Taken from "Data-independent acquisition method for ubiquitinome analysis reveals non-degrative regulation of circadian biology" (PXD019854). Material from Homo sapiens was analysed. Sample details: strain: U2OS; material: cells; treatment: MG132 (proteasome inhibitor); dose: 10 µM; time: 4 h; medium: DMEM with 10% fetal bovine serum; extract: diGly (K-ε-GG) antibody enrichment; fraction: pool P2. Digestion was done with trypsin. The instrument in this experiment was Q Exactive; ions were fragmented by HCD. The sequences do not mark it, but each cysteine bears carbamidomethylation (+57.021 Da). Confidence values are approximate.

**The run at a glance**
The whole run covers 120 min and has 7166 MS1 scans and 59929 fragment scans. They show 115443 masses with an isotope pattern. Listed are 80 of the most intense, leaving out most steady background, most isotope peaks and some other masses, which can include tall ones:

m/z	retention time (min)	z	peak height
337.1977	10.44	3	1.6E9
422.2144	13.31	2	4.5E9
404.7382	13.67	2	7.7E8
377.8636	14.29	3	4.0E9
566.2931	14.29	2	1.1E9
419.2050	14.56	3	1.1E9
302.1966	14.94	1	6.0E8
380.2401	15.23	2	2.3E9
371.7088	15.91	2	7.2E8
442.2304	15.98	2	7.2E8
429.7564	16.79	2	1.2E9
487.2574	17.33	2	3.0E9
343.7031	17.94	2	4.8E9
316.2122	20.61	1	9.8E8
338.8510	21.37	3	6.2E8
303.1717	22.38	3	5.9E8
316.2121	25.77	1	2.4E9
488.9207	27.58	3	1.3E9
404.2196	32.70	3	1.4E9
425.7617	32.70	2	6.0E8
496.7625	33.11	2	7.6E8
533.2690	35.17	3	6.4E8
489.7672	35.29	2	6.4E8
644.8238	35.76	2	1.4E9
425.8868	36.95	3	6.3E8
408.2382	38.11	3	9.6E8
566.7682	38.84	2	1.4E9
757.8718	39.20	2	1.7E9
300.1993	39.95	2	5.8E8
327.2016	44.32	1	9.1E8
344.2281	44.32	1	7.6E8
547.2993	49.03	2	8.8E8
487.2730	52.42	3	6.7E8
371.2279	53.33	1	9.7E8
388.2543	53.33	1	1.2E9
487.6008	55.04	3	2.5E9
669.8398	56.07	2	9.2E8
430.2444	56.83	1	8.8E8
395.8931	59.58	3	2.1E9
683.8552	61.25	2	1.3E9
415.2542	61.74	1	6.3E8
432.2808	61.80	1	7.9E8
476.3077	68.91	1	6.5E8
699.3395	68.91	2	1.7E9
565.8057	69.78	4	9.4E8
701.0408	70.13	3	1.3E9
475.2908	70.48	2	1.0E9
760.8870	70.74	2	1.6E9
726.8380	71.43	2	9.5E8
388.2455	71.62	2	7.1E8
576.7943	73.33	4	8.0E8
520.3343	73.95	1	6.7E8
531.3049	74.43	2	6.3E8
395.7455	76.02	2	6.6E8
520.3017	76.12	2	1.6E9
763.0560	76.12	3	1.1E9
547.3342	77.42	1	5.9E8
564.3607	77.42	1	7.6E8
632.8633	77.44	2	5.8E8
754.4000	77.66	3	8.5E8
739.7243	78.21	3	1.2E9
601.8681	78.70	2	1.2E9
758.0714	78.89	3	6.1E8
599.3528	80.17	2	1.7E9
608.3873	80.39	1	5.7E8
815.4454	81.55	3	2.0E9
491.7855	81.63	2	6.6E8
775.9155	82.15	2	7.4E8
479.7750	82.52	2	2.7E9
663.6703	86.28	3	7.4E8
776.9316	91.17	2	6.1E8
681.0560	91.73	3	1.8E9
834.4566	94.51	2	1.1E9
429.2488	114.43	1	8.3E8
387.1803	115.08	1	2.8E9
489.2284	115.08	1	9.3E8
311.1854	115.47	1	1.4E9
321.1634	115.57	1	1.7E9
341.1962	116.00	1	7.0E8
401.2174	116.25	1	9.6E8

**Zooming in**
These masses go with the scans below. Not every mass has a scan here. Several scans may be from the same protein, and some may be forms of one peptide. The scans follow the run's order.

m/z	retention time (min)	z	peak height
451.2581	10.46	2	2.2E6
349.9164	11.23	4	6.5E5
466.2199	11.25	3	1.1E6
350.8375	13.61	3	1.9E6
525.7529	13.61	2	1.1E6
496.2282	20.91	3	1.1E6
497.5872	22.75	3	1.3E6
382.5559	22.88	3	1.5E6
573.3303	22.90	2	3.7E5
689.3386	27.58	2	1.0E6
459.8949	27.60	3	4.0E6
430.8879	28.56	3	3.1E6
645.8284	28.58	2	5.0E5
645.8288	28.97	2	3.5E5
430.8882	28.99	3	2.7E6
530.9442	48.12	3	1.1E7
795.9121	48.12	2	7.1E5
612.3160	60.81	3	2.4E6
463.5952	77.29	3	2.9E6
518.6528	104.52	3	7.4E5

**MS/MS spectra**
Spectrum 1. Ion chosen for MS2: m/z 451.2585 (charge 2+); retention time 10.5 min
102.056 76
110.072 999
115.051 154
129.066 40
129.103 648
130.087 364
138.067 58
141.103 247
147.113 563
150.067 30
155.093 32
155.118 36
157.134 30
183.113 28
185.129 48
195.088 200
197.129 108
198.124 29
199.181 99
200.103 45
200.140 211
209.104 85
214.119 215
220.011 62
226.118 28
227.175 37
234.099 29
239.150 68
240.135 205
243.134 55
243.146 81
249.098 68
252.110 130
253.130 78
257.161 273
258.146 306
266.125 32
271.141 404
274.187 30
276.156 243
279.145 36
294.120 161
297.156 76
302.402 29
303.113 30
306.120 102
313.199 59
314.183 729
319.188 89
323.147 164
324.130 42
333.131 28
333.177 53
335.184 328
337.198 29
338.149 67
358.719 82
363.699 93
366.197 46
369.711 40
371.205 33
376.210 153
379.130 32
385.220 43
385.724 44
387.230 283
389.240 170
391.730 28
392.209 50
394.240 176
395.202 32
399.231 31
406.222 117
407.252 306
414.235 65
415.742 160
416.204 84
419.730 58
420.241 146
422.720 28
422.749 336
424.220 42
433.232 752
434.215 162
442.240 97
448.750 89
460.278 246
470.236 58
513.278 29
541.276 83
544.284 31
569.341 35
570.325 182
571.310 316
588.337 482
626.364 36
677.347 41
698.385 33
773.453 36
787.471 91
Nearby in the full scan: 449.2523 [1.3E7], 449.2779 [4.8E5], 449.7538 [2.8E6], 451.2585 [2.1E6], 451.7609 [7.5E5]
Peptide matches: {"QANKALEK": "very strong"}
Fragment assignments:
147.113 y1
276.156 y2
389.240 y3
460.278 y4
773.453 y7
387.230 y7(2+)
200.103 b2
442.240 b4
513.278 b5
626.364 b6
129.103 y1-H2O
130.087 y1-NH3
258.146 y2-H2O
102.056 imm E

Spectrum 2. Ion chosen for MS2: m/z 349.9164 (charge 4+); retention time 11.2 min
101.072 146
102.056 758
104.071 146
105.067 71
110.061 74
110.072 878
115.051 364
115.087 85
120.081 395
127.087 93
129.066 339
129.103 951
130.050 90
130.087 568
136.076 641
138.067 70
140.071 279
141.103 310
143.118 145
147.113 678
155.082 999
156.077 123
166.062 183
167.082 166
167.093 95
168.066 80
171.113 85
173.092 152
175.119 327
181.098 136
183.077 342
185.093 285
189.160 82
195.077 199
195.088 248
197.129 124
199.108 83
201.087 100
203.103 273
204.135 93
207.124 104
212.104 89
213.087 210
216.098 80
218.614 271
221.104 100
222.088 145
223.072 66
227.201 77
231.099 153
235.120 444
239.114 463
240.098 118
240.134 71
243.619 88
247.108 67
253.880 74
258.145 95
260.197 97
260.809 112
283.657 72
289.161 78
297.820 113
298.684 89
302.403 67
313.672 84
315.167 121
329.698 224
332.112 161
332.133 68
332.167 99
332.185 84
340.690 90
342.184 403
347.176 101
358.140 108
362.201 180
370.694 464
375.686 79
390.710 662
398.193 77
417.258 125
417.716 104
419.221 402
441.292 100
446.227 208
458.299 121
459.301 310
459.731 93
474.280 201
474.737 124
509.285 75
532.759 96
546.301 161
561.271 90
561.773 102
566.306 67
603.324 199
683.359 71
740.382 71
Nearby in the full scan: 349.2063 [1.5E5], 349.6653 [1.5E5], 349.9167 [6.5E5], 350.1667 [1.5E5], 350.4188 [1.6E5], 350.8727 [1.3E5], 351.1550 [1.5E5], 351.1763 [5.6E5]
Peptide matches: {"EAETEPHEGK[GG]R": "very strong"}
Fragment assignments:
175.119 y1
417.258 y2
474.280 y3
603.324 y4
740.382 y5
370.694 y5(2+)
419.221 y6(2+)
201.087 b2
474.737 y7-H2O(2+)
183.077 b2-H2O
102.056 a1
173.092 a2
110.072 imm H

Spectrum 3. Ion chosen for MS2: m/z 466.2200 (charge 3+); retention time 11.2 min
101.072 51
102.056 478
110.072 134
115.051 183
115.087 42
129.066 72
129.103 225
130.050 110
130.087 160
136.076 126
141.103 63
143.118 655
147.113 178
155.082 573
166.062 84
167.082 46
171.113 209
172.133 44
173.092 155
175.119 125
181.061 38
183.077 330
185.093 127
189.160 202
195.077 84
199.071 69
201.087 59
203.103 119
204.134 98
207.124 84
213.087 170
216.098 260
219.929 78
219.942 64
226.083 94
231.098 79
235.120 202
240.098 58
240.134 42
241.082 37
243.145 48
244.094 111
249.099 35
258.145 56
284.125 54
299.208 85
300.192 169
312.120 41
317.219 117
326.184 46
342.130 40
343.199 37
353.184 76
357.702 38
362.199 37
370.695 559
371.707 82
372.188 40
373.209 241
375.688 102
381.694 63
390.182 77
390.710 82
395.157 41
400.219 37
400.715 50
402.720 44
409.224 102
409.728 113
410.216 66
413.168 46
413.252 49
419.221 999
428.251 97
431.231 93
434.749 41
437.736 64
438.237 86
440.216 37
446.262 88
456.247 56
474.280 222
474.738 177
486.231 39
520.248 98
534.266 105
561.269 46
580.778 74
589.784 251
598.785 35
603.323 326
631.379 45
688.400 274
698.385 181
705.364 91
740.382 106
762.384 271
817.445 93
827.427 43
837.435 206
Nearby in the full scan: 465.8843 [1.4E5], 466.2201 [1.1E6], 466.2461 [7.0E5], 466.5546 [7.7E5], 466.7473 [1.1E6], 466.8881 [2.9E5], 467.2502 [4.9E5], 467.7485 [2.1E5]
Same neutral mass as scan 2, in a different charge state and at about the same time. Shared peaks include that scan's b2, y1, y3, y4, y5, y5(2+) and y6(2+).
Peptide matches: {"EAETEPHEGK[GG]R": "very strong"}
Fragment assignments:
175.119 y1
474.280 y3
603.323 y4
740.382 y5
370.695 y5(2+)
837.435 y6
419.221 y6(2+)
534.266 y8(2+)
598.785 y9(2+)
201.087 b2
410.216 y6-H2O(2+)
474.738 y7-H2O(2+)
589.784 y9-H2O(2+)
183.077 b2-H2O
312.120 b3-H2O
413.168 b4-H2O
102.056 a1
173.092 a2
110.072 imm H

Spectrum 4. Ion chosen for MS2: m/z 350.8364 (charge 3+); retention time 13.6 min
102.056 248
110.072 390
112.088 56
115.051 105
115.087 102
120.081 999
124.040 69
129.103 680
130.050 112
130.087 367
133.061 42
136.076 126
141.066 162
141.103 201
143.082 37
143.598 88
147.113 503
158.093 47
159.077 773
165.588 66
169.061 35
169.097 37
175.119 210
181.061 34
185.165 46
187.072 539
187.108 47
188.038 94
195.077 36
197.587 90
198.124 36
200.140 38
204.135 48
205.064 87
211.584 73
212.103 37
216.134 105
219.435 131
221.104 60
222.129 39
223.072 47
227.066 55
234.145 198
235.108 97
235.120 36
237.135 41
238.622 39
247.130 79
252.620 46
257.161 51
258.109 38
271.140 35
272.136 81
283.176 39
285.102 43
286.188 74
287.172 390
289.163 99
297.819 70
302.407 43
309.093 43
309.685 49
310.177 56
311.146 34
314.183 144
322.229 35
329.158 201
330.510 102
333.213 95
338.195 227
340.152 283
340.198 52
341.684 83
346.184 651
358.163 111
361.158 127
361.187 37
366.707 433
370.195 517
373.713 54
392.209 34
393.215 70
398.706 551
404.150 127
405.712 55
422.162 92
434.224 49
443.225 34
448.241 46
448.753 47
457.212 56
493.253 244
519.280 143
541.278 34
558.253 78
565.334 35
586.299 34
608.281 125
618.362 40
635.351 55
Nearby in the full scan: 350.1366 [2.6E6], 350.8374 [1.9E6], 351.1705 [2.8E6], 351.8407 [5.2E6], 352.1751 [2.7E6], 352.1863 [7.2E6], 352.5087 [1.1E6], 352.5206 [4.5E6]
Peptide matches: {"K[GG]AEDFGNR": "very strong"}
Fragment assignments:
175.119 y1
289.163 y2
346.184 y3
493.253 y4
247.130 y4(2+)
608.281 y5
314.183 b2
443.225 b3
558.253 b4
158.093 y1-NH3
272.136 y2-NH3
329.158 y3-NH3
286.188 a2
102.056 imm E
112.088 imm R-NH3
120.081 imm F

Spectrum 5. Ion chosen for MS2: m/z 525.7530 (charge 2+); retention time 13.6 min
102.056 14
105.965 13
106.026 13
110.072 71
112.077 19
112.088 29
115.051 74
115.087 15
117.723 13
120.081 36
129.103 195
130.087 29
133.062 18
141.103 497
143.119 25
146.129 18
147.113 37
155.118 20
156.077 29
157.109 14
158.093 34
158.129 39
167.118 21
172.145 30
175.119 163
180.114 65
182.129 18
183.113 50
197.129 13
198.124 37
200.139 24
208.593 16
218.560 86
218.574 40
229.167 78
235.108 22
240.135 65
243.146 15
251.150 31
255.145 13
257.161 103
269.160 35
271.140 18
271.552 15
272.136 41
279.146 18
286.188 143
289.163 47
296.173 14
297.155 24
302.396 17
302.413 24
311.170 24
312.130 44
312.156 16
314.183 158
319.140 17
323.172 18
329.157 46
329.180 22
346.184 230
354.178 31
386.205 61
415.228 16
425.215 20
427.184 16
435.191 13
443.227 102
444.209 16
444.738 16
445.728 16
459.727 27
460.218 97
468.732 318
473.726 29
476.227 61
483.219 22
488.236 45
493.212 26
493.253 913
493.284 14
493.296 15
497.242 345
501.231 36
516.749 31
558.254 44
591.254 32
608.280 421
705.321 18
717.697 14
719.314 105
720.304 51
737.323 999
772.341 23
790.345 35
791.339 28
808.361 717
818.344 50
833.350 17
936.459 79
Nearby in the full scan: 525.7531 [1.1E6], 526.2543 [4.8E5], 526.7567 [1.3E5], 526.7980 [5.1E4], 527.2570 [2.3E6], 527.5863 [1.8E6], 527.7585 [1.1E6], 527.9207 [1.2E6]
The same neutral mass as scan 4, at another charge and at about the same time. Shared peaks include scan 4's b2, b3, b4, y1, y2, y3, y4 and y5.
Peptide matches: {"K[GG]AEDFGNR": "very strong"}
Fragment assignments:
175.119 y1
289.163 y2
346.184 y3
493.253 y4
608.280 y5
737.323 y6
808.361 y7
314.183 b2
443.227 b3
558.254 b4
705.321 b5
157.109 y1-H2O
158.093 y1-NH3
272.136 y2-NH3
329.157 y3-NH3
476.227 y4-NH3
591.254 y5-NH3
719.314 y6-H2O
720.304 y6-NH3
790.345 y7-H2O
791.339 y7-NH3
296.173 b2-H2O
297.155 b2-NH3
425.215 b3-H2O
286.188 a2
415.228 a3
516.749 precursor-H2O(2+)
319.140 int. FGN
102.056 imm E
112.088 imm R-NH3
120.081 imm F

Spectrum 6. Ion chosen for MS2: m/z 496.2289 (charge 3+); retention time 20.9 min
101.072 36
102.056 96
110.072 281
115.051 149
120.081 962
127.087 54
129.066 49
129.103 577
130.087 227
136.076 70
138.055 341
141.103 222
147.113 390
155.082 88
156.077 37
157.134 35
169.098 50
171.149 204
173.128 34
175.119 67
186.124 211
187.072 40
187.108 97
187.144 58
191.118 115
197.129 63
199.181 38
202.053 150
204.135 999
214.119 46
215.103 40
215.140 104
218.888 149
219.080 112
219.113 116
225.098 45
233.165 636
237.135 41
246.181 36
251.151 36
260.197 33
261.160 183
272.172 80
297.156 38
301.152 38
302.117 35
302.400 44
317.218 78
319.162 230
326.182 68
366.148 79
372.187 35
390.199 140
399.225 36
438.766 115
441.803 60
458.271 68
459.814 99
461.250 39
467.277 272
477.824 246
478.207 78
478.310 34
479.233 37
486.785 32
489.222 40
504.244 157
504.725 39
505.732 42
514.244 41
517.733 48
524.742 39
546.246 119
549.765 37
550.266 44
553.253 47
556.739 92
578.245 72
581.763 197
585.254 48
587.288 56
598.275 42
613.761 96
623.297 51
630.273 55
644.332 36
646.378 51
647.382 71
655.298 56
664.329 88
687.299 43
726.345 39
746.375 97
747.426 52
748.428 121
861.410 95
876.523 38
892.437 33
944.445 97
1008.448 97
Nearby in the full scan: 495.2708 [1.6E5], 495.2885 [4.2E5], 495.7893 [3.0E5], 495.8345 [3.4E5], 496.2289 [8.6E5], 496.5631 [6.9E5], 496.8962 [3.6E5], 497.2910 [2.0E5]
Peptide matches: {"IFAM[Oxidation]M[Oxidation]DK[GG]NADGK": "very strong"}
Fragment assignments:
147.113 y1
204.135 y2
319.162 y3
390.199 y4
504.244 y5
746.375 y6
861.410 y7
1008.448 y8
504.725 y8(2+)
578.245 y9(2+)
613.761 y10(2+)
687.299 y11(2+)
261.160 b2
479.233 b4
129.103 y1-H2O
130.087 y1-NH3
186.124 y2-H2O
187.108 y2-NH3
301.152 y3-H2O
372.187 y4-H2O
944.445 y8-CH4SO
546.246 y9-CH4SO(2+)
581.763 y10-CH4SO(2+)
655.298 y11-CH4SO(2+)
233.165 a2
187.072 int. AD
191.118 int. FA-CO
219.080 int. AM[Oxidation]
219.113 int. FA
366.148 int. FAM[Oxidation]
120.081 imm F

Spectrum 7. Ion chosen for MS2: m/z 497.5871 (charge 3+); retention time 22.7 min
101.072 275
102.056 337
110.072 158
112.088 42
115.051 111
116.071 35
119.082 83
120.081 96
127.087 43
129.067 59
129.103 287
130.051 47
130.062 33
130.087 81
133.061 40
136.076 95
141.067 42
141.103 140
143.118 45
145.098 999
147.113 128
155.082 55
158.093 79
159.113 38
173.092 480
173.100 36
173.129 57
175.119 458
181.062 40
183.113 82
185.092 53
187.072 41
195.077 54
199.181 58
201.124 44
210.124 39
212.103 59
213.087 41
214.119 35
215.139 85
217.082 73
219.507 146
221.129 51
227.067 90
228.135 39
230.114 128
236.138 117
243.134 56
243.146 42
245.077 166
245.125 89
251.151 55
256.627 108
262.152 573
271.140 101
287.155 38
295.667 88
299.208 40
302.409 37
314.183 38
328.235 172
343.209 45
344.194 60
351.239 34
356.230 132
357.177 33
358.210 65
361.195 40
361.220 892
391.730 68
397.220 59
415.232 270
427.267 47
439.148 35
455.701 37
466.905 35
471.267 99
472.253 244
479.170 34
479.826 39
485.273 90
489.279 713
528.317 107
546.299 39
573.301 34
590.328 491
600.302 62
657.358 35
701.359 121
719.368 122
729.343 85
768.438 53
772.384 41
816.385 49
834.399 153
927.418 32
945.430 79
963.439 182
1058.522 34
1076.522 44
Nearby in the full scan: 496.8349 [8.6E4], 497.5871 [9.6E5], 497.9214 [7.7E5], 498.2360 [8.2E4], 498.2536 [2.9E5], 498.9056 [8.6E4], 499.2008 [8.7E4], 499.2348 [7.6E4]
Peptide matches: {"TAK[GG]IEDETQVSR": "very strong"}
Fragment assignments:
175.119 y1
262.152 y2
361.220 y3
489.279 y4
590.328 y5
295.667 y5(2+)
719.368 y6
834.399 y7
963.439 y8
1076.522 y9
173.092 b2
415.232 b3
528.317 b4
657.358 b5
772.384 b6
158.093 y1-NH3
245.125 y2-NH3
343.209 y3-H2O
344.194 y3-NH3
471.267 y4-H2O
472.253 y4-NH3
236.138 y4-H2O(2+)
573.301 y5-NH3
287.155 y5-NH3(2+)
701.359 y6-H2O
816.385 y7-H2O
945.430 y8-H2O
1058.522 y9-H2O
155.082 b2-H2O
397.220 b3-H2O
145.098 a2
212.103 int. TQ-H2O
215.139 int. IE-CO
217.082 int. ED-CO
227.067 int. ED-H2O
228.135 int. QV
230.114 int. TQ
243.134 int. IE
245.077 int. ED
314.183 int. AK[GG]
328.235 int. K[GG]I-CO
356.230 int. K[GG]I
427.267 int. AK[GG]I
485.273 int. K[GG]IE
600.302 int. K[GG]IED
101.072 imm Q
102.056 imm E
112.088 imm R-NH3

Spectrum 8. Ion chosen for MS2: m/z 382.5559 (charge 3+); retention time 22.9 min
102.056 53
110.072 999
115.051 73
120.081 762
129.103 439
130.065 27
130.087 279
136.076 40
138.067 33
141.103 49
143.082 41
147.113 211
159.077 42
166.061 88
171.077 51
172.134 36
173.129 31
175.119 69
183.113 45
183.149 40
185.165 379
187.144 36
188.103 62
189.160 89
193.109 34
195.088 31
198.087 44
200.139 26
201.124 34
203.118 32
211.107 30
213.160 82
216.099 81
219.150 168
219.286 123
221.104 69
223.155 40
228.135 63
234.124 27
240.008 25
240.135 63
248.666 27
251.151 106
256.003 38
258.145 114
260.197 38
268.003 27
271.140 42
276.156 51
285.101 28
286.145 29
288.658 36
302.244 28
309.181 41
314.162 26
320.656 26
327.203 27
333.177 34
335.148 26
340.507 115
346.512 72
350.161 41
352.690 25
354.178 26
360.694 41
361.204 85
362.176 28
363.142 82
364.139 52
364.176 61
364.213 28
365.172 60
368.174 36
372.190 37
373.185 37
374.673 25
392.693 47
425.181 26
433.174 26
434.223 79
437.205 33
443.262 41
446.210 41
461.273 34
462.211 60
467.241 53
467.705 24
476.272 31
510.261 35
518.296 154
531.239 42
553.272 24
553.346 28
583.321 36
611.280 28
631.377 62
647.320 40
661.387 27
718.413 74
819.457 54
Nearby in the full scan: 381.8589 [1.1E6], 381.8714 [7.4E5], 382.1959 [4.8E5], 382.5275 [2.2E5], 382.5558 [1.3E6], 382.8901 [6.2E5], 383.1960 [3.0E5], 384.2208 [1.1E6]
Peptide matches: {"VLNTSLK[GG]EK": "strong"}
Fragment assignments:
147.113 y1
276.156 y2
518.296 y3
631.377 y4
718.413 y5
819.457 y6
213.160 b2
327.203 b3
129.103 y1-H2O
130.087 y1-NH3
258.145 y2-H2O
185.165 a2
102.056 imm E

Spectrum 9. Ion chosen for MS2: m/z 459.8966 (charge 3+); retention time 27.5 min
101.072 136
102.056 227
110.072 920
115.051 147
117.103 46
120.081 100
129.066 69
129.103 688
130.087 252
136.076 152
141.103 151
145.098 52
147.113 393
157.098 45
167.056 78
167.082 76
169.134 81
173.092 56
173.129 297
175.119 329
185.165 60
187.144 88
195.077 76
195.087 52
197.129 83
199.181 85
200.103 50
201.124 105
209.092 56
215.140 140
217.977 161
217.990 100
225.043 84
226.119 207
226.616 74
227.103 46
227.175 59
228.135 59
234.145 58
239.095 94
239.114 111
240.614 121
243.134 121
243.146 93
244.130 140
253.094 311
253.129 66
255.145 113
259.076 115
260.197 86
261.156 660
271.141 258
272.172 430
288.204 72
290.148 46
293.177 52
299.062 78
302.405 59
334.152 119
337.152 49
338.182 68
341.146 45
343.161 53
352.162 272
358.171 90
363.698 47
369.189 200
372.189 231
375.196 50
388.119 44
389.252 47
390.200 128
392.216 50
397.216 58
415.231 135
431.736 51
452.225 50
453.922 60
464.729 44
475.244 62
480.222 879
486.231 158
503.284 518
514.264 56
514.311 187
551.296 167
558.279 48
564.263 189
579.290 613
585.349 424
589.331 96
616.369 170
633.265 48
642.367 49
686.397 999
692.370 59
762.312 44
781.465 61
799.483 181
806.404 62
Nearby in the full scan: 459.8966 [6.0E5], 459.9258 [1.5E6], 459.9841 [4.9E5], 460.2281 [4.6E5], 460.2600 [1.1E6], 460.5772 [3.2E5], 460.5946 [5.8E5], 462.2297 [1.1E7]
Peptide matches: {"DK[GG]QM[Oxidation]ELLENK": "very strong"}
Fragment assignments:
147.113 y1
261.156 y2
390.200 y3
503.284 y4
616.369 y5
358.171 b2
486.231 b3
633.265 b4
762.312 b5
129.103 y1-H2O
130.087 y1-NH3
243.146 y2-H2O
244.130 y2-NH3
372.189 y3-H2O
341.146 b2-NH3
101.072 imm Q
102.056 imm E

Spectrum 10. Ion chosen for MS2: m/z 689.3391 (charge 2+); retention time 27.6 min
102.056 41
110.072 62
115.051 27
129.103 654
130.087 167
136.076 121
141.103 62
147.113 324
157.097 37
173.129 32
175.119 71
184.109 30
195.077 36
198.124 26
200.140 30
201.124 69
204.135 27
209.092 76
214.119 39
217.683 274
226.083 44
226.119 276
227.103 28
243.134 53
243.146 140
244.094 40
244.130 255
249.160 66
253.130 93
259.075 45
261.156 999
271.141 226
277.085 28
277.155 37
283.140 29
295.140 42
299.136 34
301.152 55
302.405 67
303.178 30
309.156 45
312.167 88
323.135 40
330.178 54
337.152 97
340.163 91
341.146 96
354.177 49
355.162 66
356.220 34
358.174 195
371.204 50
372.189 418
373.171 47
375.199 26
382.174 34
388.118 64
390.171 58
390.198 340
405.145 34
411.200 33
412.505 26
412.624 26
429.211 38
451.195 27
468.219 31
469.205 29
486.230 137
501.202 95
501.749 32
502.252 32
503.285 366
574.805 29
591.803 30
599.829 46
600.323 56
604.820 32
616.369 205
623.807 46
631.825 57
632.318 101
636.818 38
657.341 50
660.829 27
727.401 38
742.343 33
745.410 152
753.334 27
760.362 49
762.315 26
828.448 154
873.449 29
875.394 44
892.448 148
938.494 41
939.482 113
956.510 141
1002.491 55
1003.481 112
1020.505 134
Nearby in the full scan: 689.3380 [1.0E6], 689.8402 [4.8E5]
Same neutral mass as scan 9, in a different charge state and at about the same time. Shared peaks include that scan's b2, b3, b5, y1, y2, y3, y4 and y5.
Peptide matches: {"DK[GG]QM[Oxidation]ELLENK": "very strong"}
Fragment assignments:
147.113 y1
261.156 y2
390.198 y3
503.285 y4
616.369 y5
745.410 y6
892.448 y7
1020.505 y8
631.825 y9(2+)
358.174 b2
486.230 b3
762.315 b5
875.394 b6
129.103 y1-H2O
130.087 y1-NH3
243.146 y2-H2O
244.130 y2-NH3
372.189 y3-H2O
373.171 y3-NH3
727.401 y6-H2O
828.448 y7-CH4SO
956.510 y8-CH4SO
1002.491 y8-H2O
1003.481 y8-NH3
501.749 y8-H2O(2+)
599.829 y9-CH4SO(2+)
340.163 b2-H2O
341.146 b2-NH3
468.219 b3-H2O
469.205 b3-NH3
330.178 a2
657.341 precursor-CH4SO(2+)
226.083 int. EN-H2O
243.134 int. EL
244.094 int. EN
259.075 int. M[Oxidation]E-H2O
277.085 int. M[Oxidation]E
356.220 int. ELL
371.204 int. K[GG]Q
390.171 int. M[Oxidation]EL
405.145 int. QM[Oxidation]E
102.056 imm E
502.252 y8-H2O(2+) 13C

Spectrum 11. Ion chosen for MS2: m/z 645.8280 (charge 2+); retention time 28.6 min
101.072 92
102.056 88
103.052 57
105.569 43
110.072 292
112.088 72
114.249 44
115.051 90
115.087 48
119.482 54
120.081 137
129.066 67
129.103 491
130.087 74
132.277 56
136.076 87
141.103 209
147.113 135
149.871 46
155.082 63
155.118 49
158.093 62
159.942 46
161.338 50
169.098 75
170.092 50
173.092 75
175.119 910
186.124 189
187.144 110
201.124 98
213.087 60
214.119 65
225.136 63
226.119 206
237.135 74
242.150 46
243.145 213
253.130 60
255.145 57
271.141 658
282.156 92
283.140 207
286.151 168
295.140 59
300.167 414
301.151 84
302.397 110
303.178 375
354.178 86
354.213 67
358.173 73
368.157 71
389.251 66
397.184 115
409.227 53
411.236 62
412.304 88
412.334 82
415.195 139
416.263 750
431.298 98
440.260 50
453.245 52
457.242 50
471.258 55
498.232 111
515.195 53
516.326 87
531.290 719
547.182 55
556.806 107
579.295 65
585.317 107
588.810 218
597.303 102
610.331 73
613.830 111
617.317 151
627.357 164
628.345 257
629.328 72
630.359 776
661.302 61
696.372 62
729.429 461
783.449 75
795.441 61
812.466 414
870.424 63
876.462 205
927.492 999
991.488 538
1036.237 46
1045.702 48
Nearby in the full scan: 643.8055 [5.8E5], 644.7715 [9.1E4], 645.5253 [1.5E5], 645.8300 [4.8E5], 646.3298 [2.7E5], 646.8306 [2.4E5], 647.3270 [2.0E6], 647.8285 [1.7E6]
Peptide matches: {"GK[GG]DM[Oxidation]VVDIQR": "very strong"}
Fragment assignments:
175.119 y1
303.178 y2
416.263 y3
531.290 y4
630.359 y5
729.429 y6
876.462 y7
991.488 y8
617.317 y9(2+)
300.167 b2
415.195 b3
661.302 b5
158.093 y1-NH3
286.151 y2-NH3
812.466 y7-CH4SO
927.492 y8-CH4SO
585.317 y9-CH4SO(2+)
282.156 b2-H2O
283.140 b2-NH3
397.184 b3-H2O
498.232 b4-CH4SO
597.303 b5-CH4SO
696.372 b6-CH4SO
613.830 precursor-CH4SO(2+)
242.150 int. IQ
358.173 int. K[GG]D
101.072 imm Q
112.088 imm R-NH3

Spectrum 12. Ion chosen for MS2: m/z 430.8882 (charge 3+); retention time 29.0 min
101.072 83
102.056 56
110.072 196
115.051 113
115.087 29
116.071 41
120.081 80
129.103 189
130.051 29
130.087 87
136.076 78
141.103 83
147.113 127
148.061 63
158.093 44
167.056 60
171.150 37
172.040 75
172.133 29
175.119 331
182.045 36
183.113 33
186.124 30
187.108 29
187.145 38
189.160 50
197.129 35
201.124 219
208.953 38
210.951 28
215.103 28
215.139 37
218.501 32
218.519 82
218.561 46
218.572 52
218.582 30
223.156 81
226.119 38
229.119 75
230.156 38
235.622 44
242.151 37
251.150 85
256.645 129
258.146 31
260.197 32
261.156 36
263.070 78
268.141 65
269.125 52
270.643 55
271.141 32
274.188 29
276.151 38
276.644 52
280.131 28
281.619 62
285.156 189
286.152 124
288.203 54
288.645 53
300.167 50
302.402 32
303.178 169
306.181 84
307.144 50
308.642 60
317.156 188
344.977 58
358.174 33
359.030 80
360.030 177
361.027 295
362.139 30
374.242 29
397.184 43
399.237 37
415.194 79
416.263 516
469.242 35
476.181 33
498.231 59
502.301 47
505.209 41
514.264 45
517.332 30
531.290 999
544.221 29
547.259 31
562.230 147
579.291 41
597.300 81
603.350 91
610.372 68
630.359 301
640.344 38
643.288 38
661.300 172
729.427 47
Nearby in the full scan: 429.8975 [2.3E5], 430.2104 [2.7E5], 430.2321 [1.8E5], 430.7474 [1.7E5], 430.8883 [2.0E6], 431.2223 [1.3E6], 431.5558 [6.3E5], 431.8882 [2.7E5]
Same neutral mass as scan 11, in a different charge state and at about the same time. Recurring here: that scan's b3, b5, y1, y2, y3, y4, y5 and y6.
Peptide matches: {"GK[GG]DM[Oxidation]VVDIQR": "very strong"}
Fragment assignments:
175.119 y1
303.178 y2
416.263 y3
531.290 y4
630.359 y5
729.427 y6
300.167 b2
415.194 b3
562.230 b4
281.619 b4(2+)
661.300 b5
158.093 y1-NH3
286.152 y2-NH3
399.237 y3-NH3
514.264 y4-NH3
397.184 b3-H2O
498.231 b4-CH4SO
544.221 b4-H2O
597.300 b5-CH4SO
643.288 b5-H2O
362.139 int. DM[Oxidation]V
505.209 int. K[GG]DM[Oxidation]
101.072 imm Q

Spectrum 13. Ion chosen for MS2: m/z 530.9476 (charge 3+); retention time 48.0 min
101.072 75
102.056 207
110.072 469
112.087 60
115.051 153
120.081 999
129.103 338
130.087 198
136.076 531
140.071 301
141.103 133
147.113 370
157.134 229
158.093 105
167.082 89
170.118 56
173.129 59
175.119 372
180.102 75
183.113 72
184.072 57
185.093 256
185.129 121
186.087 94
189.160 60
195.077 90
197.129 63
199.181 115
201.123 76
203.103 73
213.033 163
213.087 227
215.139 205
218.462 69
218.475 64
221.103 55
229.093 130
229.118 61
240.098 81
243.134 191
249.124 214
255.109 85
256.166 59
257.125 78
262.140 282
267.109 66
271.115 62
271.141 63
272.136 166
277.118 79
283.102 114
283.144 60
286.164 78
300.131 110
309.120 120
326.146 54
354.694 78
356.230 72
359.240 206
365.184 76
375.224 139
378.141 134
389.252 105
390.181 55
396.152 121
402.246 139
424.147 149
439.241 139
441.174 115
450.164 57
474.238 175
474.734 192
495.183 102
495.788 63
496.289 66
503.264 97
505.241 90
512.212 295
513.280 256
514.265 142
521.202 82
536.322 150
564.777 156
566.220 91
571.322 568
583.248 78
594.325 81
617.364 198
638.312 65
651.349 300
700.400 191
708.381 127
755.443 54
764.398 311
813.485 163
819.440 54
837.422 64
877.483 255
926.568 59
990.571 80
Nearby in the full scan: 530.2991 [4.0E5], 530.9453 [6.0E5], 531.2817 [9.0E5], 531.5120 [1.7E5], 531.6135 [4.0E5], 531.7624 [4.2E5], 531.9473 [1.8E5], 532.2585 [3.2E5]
Peptide matches: {"ETNNAAIIM[Oxidation]K[GG]IDK": "strong"}
Fragment assignments:
147.113 y1
262.140 y2
375.224 y3
617.364 y4
764.398 y5
877.483 y6
439.241 y6(2+)
990.571 y7
495.788 y7(2+)
129.103 y1-H2O
130.087 y1-NH3
700.400 y5-CH4SO
813.485 y6-CH4SO
926.568 y7-CH4SO
213.087 b2-H2O
441.174 b4-H2O
512.212 b5-H2O
583.248 b6-H2O
102.056 a1
203.103 a2
256.166 int. AAI
257.125 int. NAA
300.131 int. NNA
503.264 int. IM[Oxidation]K[GG]
496.289 y7(2+) 13C

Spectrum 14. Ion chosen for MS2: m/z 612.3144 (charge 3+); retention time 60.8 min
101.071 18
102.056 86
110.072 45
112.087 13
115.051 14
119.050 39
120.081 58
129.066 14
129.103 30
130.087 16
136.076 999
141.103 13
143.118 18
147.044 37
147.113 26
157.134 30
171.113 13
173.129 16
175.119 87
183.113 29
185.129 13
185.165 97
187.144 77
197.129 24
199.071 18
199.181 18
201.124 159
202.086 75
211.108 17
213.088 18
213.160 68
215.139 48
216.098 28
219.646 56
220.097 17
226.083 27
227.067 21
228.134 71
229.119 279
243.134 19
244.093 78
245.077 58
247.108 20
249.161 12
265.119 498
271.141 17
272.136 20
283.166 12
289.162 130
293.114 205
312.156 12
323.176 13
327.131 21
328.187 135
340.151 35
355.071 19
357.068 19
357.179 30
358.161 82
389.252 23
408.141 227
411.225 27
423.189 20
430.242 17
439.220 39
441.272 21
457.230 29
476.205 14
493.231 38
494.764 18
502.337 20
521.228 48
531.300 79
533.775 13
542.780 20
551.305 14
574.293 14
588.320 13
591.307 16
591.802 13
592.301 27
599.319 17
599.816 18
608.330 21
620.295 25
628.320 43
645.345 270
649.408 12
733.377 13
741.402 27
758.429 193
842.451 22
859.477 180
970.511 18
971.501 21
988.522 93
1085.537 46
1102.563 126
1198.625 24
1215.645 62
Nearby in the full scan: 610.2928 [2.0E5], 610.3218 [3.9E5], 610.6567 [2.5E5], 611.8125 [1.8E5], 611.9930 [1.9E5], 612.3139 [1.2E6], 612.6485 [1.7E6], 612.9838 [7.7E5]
Peptide matches: {"YEDLVLNETLNK[GG]NR": "very strong"}
Fragment assignments:
175.119 y1
289.162 y2
531.300 y3
645.345 y4
323.176 y4(2+)
758.429 y5
859.477 y6
430.242 y6(2+)
988.522 y7
494.764 y7(2+)
1102.563 y8
1215.645 y9
608.330 y9(2+)
293.114 b2
408.141 b3
521.228 b4
620.295 b5
733.377 b6
272.136 y2-NH3
628.320 y4-NH3
741.402 y5-NH3
842.451 y6-NH3
970.511 y7-H2O
971.501 y7-NH3
1085.537 y8-NH3
542.780 y8-H2O(2+)
1198.625 y9-NH3
599.319 y9-H2O(2+)
599.816 y9-NH3(2+)
265.119 a2
493.231 a4
592.301 a5
185.165 int. LV-CO
187.144 int. TL-CO
197.129 int. TL-H2O
201.124 int. DL-CO
213.160 int. LV
215.139 int. TL
216.098 int. NE-CO
226.083 int. NE-H2O
227.067 int. ED-H2O
228.134 int. LN
229.119 int. DL
244.093 int. NE
245.077 int. ED
328.187 int. DLV
340.151 int. EDL-H2O
357.179 int. LNE
358.161 int. EDL
441.272 int. DLVL
457.230 int. EDLV
102.056 imm E
112.087 imm R-NH3
136.076 imm Y

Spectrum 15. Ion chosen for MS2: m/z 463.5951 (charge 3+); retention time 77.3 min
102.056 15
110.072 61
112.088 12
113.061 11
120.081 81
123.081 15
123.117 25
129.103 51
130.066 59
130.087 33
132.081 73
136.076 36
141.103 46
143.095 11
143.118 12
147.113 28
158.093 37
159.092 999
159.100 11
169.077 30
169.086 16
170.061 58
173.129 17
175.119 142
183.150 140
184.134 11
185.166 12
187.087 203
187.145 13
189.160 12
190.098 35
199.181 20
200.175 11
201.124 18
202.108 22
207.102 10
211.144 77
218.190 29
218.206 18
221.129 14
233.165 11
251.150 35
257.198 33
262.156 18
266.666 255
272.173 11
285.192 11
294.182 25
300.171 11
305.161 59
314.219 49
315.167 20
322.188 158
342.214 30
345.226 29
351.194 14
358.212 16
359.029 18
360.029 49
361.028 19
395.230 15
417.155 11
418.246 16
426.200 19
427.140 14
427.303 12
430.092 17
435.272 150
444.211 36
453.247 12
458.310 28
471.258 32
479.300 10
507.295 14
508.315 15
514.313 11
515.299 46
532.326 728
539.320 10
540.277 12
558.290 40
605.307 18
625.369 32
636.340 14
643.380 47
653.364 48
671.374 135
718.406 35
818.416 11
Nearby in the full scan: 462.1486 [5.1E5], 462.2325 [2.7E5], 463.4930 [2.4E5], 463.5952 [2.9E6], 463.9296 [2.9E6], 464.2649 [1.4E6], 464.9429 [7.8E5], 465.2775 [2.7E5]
Peptide matches: {"K[GG]VESLWPIFR": "very strong"}
Fragment assignments:
175.119 y1
322.188 y2
435.272 y3
532.326 y4
266.666 y4(2+)
718.406 y5
342.214 b2
471.258 b3
558.290 b4
671.374 b5
158.093 y1-NH3
305.161 y2-NH3
418.246 y3-NH3
514.313 y4-H2O
515.299 y4-NH3
351.194 y5-NH3(2+)
453.247 b3-H2O
540.277 b4-H2O
653.364 b5-H2O
314.219 a2
643.380 a5
173.129 int. SL-CO
183.150 int. PI-CO
201.124 int. SL
211.144 int. PI
300.171 int. LW
358.212 int. PIF
102.056 imm E
112.088 imm R-NH3
120.081 imm F
159.092 imm W

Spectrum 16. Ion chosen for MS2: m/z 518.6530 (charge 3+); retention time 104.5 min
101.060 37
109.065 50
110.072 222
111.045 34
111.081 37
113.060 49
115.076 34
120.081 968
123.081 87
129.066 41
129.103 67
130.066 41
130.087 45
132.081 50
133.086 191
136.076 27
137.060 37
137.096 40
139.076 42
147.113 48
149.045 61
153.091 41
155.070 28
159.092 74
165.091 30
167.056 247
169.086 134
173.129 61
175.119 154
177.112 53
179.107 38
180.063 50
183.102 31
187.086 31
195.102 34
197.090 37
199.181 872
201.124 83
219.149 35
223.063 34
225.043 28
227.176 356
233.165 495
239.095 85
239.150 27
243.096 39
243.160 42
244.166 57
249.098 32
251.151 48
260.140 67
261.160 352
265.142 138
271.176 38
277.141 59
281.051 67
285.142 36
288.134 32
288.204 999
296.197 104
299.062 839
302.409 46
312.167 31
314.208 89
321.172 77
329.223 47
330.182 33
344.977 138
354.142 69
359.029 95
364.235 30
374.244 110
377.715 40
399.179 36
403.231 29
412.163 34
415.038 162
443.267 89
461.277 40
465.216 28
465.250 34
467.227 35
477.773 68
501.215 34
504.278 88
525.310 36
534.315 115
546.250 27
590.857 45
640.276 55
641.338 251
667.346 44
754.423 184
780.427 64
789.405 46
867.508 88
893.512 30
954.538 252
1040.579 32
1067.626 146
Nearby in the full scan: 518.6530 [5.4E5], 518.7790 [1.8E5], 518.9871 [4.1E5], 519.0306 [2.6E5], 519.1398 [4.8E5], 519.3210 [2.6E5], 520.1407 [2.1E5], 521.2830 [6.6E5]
Peptide matches: {"LLFLLSLLHTDIR": "very strong"}
Fragment assignments:
175.119 y1
288.204 y2
403.231 y3
504.278 y4
641.338 y5
321.172 y5(2+)
754.423 y6
377.715 y6(2+)
867.508 y7
954.538 y8
477.773 y8(2+)
1067.626 y9
534.315 y9(2+)
590.857 y10(2+)
443.267 y11(3+)
227.176 b2
374.244 b3
271.176 y2-NH3
312.167 y5-H2O(2+)
525.310 y9-H2O(2+)
199.181 a2
173.129 int. LS-CO
201.124 int. LS
233.165 int. LF-CO
251.151 int. LH
261.160 int. LF
296.197 int. LLS-H2O
314.208 int. LLS
354.142 int. HTD
364.235 int. LLH
461.277 int. FLLS
467.227 int. LHTD
110.072 imm H
120.081 imm F

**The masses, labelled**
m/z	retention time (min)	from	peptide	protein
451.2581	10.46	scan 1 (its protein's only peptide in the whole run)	QANKALEK	HRG (rests on one peptide)
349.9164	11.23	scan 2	EAETEPHEGK[GG]R	BUD31
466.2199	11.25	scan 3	EAETEPHEGK[GG]R	BUD31
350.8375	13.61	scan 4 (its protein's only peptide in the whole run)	K[GG]AEDFGNR	MAN1B1 (rests on one peptide)
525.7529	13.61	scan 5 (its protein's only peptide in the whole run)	K[GG]AEDFGNR	MAN1B1 (rests on one peptide)
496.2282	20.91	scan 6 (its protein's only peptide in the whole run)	IFAM[Oxidation]M[Oxidation]DK[GG]NADGK	NCS1 (rests on one peptide)
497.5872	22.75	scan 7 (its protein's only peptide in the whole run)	TAK[GG]IEDETQVSR	MED22 (rests on one peptide)
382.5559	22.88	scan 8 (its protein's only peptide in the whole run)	VLNTSLK[GG]EK	IFI16 (rests on one peptide)
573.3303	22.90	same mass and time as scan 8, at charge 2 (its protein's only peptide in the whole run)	VLNTSLK[GG]EK	IFI16 (rests on one peptide)
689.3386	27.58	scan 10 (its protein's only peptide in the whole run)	DK[GG]QM[Oxidation]ELLENK	HTATIP2 (rests on one peptide)
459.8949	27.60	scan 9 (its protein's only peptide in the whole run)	DK[GG]QM[Oxidation]ELLENK	HTATIP2 (rests on one peptide)
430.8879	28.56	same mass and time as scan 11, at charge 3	GK[GG]DM[Oxidation]VVDIQR	NUDC
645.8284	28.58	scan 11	GK[GG]DM[Oxidation]VVDIQR	NUDC
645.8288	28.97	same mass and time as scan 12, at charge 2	GK[GG]DM[Oxidation]VVDIQR	NUDC
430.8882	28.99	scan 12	GK[GG]DM[Oxidation]VVDIQR	NUDC
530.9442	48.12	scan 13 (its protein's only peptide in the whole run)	ETNNAAIIM[Oxidation]K[GG]IDK	GMFB (rests on one peptide)
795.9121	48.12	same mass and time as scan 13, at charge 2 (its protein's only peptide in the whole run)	ETNNAAIIM[Oxidation]K[GG]IDK	GMFB (rests on one peptide)
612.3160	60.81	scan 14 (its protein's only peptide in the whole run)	YEDLVLNETLNK[GG]NR	ENTPD7 (rests on one peptide)
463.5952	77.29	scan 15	K[GG]VESLWPIFR	BUD31
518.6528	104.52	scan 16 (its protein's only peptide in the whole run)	LLFLLSLLHTDIR	RIC8B (rests on one peptide)

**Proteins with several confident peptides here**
- Scans 2, 3 and 15: 2 peptides of Protein BUD31 homolog (BUD31, P41223). These scans cover residues 31-51 of its 144 residues.